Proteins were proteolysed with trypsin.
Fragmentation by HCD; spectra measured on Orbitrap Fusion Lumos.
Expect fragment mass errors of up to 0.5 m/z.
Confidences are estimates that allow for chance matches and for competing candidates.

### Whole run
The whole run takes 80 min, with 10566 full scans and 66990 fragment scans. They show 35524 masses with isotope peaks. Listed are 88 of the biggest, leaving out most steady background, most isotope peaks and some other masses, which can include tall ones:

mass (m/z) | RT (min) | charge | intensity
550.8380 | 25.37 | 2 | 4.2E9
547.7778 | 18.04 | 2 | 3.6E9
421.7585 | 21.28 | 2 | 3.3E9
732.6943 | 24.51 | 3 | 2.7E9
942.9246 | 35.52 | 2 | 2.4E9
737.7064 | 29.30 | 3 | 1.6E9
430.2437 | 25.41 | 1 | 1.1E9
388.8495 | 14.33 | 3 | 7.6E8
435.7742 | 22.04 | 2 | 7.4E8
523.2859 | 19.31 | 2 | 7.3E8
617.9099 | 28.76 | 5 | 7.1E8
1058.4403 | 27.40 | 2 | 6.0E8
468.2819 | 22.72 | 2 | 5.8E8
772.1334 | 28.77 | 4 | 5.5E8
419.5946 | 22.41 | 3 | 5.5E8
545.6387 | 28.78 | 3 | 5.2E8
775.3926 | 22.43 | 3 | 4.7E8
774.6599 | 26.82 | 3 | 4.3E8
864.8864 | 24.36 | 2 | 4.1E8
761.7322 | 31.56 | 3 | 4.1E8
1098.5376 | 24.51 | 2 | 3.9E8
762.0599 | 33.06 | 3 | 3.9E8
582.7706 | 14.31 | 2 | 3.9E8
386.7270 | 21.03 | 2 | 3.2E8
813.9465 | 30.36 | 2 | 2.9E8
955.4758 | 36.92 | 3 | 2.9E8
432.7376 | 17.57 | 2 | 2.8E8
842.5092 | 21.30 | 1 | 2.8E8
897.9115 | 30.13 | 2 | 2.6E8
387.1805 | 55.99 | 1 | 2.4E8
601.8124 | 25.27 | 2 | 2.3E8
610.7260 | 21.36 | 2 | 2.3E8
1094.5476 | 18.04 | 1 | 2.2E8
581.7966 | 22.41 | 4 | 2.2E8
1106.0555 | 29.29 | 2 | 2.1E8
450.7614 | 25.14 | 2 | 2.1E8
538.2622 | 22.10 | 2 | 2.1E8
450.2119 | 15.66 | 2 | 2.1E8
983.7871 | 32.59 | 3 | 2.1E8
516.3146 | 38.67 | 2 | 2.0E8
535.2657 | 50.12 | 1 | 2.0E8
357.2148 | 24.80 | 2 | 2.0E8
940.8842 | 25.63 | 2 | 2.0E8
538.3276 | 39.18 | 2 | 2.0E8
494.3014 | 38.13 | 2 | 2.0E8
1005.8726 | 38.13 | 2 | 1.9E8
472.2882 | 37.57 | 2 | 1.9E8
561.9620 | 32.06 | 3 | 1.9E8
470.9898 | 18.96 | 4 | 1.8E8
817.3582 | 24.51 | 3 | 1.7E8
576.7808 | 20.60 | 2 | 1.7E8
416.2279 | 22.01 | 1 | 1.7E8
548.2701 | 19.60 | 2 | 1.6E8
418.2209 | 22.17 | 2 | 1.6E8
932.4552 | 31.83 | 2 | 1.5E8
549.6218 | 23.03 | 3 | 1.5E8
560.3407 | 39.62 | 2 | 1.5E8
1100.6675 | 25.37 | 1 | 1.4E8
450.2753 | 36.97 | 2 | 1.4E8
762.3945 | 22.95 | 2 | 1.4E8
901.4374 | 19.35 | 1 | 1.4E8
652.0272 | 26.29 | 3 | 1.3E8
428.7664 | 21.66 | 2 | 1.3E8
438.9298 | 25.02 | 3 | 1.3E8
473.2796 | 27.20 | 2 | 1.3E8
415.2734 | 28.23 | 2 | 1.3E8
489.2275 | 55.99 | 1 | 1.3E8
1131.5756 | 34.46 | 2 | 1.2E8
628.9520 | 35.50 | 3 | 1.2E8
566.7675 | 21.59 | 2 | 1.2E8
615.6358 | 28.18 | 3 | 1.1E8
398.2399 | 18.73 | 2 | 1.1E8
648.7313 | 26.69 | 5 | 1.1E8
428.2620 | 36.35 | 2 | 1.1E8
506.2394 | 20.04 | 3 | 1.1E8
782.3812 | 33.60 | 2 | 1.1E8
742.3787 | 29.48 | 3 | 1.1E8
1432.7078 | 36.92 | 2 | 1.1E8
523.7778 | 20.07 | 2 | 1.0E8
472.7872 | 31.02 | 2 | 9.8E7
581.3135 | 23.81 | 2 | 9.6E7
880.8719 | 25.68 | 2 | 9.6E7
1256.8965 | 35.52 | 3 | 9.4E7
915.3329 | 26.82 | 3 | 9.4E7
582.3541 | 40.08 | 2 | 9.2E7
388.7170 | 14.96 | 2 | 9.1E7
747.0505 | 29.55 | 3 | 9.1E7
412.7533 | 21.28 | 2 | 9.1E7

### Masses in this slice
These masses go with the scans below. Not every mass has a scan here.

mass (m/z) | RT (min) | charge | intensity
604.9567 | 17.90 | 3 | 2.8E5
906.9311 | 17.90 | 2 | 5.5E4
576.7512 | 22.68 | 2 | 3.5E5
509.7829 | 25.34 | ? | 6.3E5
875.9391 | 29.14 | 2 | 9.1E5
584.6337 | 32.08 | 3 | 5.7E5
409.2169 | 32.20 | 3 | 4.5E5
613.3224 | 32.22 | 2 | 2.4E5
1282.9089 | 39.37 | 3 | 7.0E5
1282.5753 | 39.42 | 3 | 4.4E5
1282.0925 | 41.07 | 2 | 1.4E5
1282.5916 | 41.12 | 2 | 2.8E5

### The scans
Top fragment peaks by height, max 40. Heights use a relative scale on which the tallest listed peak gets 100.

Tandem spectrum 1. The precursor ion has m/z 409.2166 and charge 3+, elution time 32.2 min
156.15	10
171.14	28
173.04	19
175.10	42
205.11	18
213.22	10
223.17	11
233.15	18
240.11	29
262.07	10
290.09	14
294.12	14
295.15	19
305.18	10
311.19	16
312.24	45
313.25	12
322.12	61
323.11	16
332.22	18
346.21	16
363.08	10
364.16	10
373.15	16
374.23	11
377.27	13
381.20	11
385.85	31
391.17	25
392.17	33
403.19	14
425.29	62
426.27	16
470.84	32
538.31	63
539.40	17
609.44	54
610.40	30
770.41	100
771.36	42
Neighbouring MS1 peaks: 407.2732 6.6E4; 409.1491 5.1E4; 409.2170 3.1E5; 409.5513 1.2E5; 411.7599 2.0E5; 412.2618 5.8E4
Labelled peaks: y6 = 770.41, y4 = 538.31, y3 = 425.29, y5 = 609.44, y2 = 312.24, y1 = 175.10, y6+i = 771.36, b8-H2O^2 = 392.17, y8^2 = 470.84, y6^2 = 385.85, y2-NH3 or y7^3 = 295.15, b2 = 173.04, y4+i = 539.40, y3+i = 426.27, parent-H2O^3 = 403.19, y3^2 = 213.22, y5^2 = 305.18
Best match: DGLGLC(cm)ALIHR
Estimated probability: 99%

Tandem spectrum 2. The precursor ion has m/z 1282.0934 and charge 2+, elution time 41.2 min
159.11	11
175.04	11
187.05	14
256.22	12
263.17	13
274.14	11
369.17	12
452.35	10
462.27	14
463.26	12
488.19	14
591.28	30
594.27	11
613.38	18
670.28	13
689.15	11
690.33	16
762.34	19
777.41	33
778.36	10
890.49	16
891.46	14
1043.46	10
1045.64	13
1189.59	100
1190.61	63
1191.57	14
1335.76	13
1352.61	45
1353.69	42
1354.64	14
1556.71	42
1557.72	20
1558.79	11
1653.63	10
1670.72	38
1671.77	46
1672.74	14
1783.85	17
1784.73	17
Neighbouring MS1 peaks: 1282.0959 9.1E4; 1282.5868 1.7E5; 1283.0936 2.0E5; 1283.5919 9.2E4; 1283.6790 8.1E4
Labelled peaks: y10 = 1189.59, y10+i = 1190.61, y14+i = 1671.77, y11 = 1352.61, y11+i = 1353.69, y13 = 1556.71, y14 = 1670.72, y6 = 777.41, y4 = 591.28, y13+i = 1557.72, b7-H2O = 762.34, y15 = 1783.85, y15+i = 1784.73, y5 = 690.33, y7 = 890.49, y3 = 462.27, b2 = 187.05, b5 = 488.19, b4-H2O = 369.17, b3-H2O = 256.22, b3 = 274.14, y6+i = 778.36
Best match: SVSLTC(cm)MINGFYPSDISVEWEK
Estimated probability: 99%

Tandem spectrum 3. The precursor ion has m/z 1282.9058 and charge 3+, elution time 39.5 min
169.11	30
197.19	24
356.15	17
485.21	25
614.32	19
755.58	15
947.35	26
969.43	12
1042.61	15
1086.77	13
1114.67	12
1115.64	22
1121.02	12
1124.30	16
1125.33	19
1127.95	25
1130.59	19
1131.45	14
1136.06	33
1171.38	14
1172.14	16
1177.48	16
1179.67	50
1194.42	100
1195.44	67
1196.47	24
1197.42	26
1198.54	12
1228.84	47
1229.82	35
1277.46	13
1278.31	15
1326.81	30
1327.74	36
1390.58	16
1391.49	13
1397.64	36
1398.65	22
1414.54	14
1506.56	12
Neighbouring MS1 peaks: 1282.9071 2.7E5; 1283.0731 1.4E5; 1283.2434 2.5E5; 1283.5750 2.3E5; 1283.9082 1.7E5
Labelled peaks: y11 = 1194.42, y11+i = 1195.44, b21^2 = 1228.84, b23^2 = 1326.81, a2 = 169.11, b2 = 197.19, y13 = 1390.58, b9 = 1042.61, b20^2 = 1171.38, b22^2 = 1277.46, y13+i = 1391.49
Best match: VPPPVFYNKPPEIDITC(cm)WDADPVPEEEEGFEGGD via the M+1 peak
Estimated probability: 30%
Next best: none of these, 70%

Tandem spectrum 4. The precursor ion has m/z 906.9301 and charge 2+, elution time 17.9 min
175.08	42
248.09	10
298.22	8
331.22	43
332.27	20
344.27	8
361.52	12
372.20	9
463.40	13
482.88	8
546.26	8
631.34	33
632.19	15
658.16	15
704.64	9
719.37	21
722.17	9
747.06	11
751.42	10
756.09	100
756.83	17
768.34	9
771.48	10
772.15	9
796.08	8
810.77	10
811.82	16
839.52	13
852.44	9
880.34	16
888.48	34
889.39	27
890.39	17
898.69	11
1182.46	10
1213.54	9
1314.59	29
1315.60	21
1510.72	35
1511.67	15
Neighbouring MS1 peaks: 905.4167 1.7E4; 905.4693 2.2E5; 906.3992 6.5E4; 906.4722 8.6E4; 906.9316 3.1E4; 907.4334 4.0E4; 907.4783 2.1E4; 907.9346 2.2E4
Labelled peaks: y14^2 = 756.09, b2 = 175.08, y14 = 1510.72, y6 = 631.34, y12 = 1314.59, y12+i = 1315.60, y14+i = 1511.67, y12^2 = 658.16, y6+i = 632.19, y8 = 839.52, y4 = 463.40, parent-NH3^2 = 898.69, y14-H2O^2 = 747.06, y2 = 248.09, y7-NH3 = 751.42, b11 = 1182.46, y11 = 1213.54, y7 = 768.34, a4 = 372.20, y3-H2O = 344.27
Best match: SSQPVTC(cm)NVAHPATNTK
Estimated probability: 99%

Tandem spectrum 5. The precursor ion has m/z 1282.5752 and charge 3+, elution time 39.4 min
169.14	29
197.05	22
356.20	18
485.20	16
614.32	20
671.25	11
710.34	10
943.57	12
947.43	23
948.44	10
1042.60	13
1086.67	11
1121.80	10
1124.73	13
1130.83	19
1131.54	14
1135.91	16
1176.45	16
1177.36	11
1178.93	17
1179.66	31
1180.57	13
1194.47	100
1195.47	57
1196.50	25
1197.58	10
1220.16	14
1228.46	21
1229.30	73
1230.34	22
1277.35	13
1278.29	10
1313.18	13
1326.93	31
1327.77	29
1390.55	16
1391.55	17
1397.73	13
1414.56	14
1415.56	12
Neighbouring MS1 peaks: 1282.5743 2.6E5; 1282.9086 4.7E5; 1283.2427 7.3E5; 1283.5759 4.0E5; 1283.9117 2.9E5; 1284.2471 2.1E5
Labelled peaks: y11 = 1194.47, y11+i = 1195.47, b23^2 = 1326.93, a2 = 169.14, b2 = 197.05, b21^2 = 1228.46, y13+i = 1391.55, y13 = 1390.55, b19^2 = 1135.91, y11-H2O = 1176.45, b9 = 1042.60, b22^2 = 1277.35, y11-H2O+i = 1177.36, y7 = 710.34
Best match: VPPPVFYNKPPEIDITC(cm)WDADPVPEEEEGFEGGD
Estimated probability: 60%
Next best: none of these, 40%

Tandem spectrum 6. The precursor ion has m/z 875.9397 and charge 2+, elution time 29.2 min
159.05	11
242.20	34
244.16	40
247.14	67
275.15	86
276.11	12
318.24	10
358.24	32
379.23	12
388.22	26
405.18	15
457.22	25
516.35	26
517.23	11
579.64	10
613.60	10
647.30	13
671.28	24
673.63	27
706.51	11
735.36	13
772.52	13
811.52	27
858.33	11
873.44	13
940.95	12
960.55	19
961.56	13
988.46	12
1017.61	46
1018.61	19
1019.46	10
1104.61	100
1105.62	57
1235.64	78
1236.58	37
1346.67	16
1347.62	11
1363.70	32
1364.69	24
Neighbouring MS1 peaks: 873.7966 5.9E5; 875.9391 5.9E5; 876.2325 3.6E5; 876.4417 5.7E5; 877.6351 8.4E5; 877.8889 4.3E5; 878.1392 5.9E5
Labelled peaks: y11 = 1104.61, b2 = 275.15, y12 = 1235.64, a2 = 247.14, y11+i = 1105.62, y10 = 1017.61, y2 = 244.16, y12+i = 1236.58, y3 = 358.24, y13 = 1363.70, b4 = 516.35, b3 = 388.22, y4 = 457.22, y13+i = 1364.69, y6 = 671.28, y10+i = 1018.61, y9 = 960.55, y13-NH3 = 1346.67, b5 = 647.30, y9+i = 961.56, y7 = 772.52, y8 = 873.44, y13-NH3+i = 1347.62, b4+i = 517.23
Best match: C(cm)IIQMSGSTTTIVNPK
Estimated probability: 99%

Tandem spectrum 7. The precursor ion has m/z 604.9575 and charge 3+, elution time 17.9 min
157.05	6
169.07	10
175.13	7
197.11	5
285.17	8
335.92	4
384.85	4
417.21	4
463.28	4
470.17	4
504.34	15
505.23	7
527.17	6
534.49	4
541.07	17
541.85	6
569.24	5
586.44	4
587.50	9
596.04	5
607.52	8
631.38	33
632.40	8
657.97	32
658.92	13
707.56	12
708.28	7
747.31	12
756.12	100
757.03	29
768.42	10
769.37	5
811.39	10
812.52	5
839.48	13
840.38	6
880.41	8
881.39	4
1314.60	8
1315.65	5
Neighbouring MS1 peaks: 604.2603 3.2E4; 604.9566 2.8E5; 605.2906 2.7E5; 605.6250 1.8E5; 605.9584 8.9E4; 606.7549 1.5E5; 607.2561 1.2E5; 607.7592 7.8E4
Same neutral mass as scan 4, in a different charge state and at about the same time. Shared peaks include scan 4's b2, y4, y6, y7, y8, y12, y12^2 and y14^2.
Labelled peaks: y14^2 = 756.12, y6 = 631.38, y12^2 = 657.97, y15-H2O^3 = 541.07, y14^3 = 504.34, y8 = 839.48, y14-NH3^2 or y14-H2O^2 = 747.31, y13^2 = 707.56, y15-NH3^2 or y15-H2O^2 = 811.39, y7 = 768.42, y11^2 = 607.52, y6+i = 632.40, b3-H2O = 285.17, y12 = 1314.60, b2 = 175.13, b2-H2O = 157.05, y8+i = 840.38, y12+i = 1315.65, y7+i = 769.37, y5 = 534.49, y4 = 463.28, y7^2 = 384.85
Best match: SSQPVTC(cm)NVAHPATNTK
Estimated probability: 99%

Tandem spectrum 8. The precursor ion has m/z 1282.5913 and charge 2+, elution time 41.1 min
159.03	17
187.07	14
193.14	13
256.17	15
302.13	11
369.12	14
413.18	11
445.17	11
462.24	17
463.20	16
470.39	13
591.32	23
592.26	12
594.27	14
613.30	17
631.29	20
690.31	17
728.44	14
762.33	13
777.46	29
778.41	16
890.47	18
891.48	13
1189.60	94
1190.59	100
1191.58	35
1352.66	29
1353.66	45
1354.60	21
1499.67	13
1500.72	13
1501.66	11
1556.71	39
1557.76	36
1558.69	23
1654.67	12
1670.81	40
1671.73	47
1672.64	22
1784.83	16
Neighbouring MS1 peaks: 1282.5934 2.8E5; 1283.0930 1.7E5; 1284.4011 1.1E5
Labelled peaks: y10 = 1189.60, y14+i = 1671.73, y14 = 1670.81, y13 = 1556.71, y13+i = 1557.76, y11 = 1352.66, y6 = 777.46, y4 = 591.32, b6-H2O = 631.29, y7 = 890.47, y3 = 462.24, y5 = 690.31, y6+i = 778.41, b3-H2O = 256.17, b4-H2O = 369.12, b2 = 187.07, y12 = 1499.67, y12+i = 1500.72, b7-H2O = 762.33, y7+i = 891.48, b5-H2O = 470.39, y3-NH3 = 445.17
Best match: SVSLTC(cm)MINGFYPSDISVEWEK via the M+1 peak
Estimated probability: 55%
Next best: SVSLTC(cm)MIN(deam)GFYPSDISVEWEK, 40%
The 1 Da shift has two readings: isotope or deamidation.

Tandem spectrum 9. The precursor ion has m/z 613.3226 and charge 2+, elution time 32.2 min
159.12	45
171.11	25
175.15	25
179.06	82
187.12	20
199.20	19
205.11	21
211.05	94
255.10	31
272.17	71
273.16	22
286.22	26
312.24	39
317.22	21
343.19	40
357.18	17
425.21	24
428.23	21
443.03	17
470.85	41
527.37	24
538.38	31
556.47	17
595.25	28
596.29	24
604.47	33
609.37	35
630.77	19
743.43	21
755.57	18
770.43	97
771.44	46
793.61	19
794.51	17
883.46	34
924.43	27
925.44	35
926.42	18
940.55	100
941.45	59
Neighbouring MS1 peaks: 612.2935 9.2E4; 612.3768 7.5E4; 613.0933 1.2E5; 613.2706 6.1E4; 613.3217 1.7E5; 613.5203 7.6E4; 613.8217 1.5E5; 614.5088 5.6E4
Same neutral mass as scan 1, in a different charge state and at about the same time. Recurring here: scan 1's y1, y2, y3, y4, y5, y6 and y8^2.
Labelled peaks: y8 = 940.55, y6 = 770.43, y8+i = 941.45, y6+i = 771.44, y8^2 = 470.85, b4 = 343.19, y2 = 312.24, y5 = 609.37, y7 = 883.46, parent-H2O^2 = 604.47, y4 = 538.38, b3 = 286.22, y1 = 175.15, y3 = 425.21, y9^2 = 527.37, a5 = 428.23
Best match: DGLGLC(cm)ALIHR
Estimated probability: 99%

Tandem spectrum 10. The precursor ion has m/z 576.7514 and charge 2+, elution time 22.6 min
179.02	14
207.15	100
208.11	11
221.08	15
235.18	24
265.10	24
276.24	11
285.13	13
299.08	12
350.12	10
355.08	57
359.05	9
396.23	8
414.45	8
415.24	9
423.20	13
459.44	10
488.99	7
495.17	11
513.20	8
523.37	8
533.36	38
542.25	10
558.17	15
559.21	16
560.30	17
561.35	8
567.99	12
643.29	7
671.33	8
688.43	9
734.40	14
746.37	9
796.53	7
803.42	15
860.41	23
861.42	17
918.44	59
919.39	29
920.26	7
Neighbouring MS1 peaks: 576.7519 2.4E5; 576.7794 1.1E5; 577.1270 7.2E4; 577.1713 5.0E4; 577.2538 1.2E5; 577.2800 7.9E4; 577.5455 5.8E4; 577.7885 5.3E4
Labelled peaks: a2 = 207.15, y7 = 918.44, y8^2 = 533.36, y7+i = 919.39, b2 = 235.18, b7-NH3 = 860.41, y4 = 560.30, b7-NH3+i = 861.42, y6 = 803.42, y3 = 423.20, parent-H2O^2 = 567.99, y2 = 276.24, b3 = 350.12, y5 = 688.43, y5-NH3 = 671.33, y4+i = 561.35
Best match: SFDDQHFEK
Estimated probability: 99%

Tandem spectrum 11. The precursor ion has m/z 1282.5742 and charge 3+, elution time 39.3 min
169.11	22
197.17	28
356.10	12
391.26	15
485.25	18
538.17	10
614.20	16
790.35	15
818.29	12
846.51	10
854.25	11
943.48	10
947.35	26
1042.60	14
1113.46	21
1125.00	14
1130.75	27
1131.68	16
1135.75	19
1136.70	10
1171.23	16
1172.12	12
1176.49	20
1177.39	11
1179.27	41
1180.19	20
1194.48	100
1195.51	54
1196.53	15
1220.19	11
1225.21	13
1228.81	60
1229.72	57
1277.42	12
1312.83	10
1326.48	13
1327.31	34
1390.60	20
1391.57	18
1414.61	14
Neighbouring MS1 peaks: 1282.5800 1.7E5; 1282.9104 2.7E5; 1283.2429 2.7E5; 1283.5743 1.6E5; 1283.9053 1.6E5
Labelled peaks: y11 = 1194.48, b21^2 = 1228.81, y11+i = 1195.51, b2 = 197.17, a2 = 169.11, y13 = 1390.60, y11-H2O = 1176.49, b19^2 = 1135.75, y13+i = 1391.57, b20^2 = 1171.23, b4 = 391.26, b9 = 1042.60, b23^2 = 1326.48, b22^2 = 1277.42, b15^2 = 854.25, y11-H2O+i = 1177.39
Best match: VPPPVFYNKPPEIDITC(cm)WDADPVPEEEEGFEGGD
Estimated probability: 90%

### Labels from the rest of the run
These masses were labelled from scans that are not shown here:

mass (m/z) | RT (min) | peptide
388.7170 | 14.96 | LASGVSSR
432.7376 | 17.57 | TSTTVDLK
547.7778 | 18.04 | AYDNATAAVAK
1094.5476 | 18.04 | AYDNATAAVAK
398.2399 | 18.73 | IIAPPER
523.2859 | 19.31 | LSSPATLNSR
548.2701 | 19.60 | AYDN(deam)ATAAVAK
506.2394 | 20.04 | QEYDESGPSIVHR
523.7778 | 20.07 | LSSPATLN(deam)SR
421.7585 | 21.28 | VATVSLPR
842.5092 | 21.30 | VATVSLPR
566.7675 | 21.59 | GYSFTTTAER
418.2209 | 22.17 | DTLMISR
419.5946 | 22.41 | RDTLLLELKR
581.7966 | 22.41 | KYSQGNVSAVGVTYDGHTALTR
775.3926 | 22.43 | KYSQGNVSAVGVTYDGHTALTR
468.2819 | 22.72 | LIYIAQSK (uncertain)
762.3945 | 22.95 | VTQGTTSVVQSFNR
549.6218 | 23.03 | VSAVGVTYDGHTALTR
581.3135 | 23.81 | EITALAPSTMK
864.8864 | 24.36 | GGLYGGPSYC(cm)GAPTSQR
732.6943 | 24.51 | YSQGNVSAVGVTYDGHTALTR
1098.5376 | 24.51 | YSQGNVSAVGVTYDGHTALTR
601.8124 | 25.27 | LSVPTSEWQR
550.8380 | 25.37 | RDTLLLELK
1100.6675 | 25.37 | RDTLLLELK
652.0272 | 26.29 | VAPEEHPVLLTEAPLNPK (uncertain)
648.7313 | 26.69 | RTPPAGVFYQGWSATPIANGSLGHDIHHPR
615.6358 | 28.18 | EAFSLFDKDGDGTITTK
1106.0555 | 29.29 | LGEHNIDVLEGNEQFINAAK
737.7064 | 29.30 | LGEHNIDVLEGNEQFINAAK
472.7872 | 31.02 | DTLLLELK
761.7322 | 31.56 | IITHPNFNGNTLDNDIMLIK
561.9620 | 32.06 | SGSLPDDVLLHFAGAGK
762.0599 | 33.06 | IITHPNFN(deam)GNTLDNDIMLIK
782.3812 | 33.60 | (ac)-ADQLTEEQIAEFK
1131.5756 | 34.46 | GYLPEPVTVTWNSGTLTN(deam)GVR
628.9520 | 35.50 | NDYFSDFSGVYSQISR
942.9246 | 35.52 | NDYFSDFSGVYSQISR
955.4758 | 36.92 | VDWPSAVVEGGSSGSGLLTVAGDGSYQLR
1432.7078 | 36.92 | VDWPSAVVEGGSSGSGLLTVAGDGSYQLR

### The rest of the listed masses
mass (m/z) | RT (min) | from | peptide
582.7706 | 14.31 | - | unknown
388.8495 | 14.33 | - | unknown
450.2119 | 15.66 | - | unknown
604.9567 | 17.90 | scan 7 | SSQPVTC(cm)NVAHPATNTK
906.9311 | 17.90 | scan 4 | SSQPVTC(cm)NVAHPATNTK
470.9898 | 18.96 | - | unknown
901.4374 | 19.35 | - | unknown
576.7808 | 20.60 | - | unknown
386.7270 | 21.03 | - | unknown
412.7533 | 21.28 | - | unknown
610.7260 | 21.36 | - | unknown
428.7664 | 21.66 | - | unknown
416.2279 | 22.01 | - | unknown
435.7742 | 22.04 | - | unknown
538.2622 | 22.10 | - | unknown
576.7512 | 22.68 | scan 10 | SFDDQHFEK
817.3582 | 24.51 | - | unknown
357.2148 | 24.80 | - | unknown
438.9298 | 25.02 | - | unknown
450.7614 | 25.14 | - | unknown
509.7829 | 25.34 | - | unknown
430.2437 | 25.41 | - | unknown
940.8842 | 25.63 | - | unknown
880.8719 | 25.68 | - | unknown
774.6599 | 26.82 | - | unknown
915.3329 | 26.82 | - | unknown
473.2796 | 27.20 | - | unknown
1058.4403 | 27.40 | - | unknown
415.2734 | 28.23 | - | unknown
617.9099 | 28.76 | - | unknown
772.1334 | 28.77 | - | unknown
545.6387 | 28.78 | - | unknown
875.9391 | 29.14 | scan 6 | C(cm)IIQMSGSTTTIVNPK
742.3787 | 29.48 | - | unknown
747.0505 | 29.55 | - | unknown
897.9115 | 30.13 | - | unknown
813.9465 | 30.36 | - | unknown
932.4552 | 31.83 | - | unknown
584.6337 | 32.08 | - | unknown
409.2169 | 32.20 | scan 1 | DGLGLC(cm)ALIHR
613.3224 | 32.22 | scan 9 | DGLGLC(cm)ALIHR
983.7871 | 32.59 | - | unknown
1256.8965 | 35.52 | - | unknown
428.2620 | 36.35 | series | probably an ethoxylated polymer, one of a series with steps of C2H4O
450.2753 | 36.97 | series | probably an ethoxylated polymer, one of a series with steps of C2H4O
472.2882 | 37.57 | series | probably an ethoxylated polymer, one of a series with steps of C2H4O
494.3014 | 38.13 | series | probably an ethoxylated polymer, one of a series with steps of C2H4O
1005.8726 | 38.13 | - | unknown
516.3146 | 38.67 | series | probably an ethoxylated polymer, one of a series with steps of C2H4O
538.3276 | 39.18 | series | probably an ethoxylated polymer, one of a series with steps of C2H4O
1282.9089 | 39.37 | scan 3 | VPPPVFYNKPPEIDITC(cm)WDADPVPEEEEGFEGGD via the M+1 peak (only a guess)
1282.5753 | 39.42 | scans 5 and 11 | VPPPVFYNKPPEIDITC(cm)WDADPVPEEEEGFEGGD
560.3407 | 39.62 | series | probably an ethoxylated polymer, one of a series with steps of C2H4O
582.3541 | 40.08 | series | probably an ethoxylated polymer, one of a series with steps of C2H4O
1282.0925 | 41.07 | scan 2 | SVSLTC(cm)MINGFYPSDISVEWEK
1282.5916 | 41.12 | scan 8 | SVSLTC(cm)MINGFYPSDISVEWEK via the M+1 peak (uncertain)
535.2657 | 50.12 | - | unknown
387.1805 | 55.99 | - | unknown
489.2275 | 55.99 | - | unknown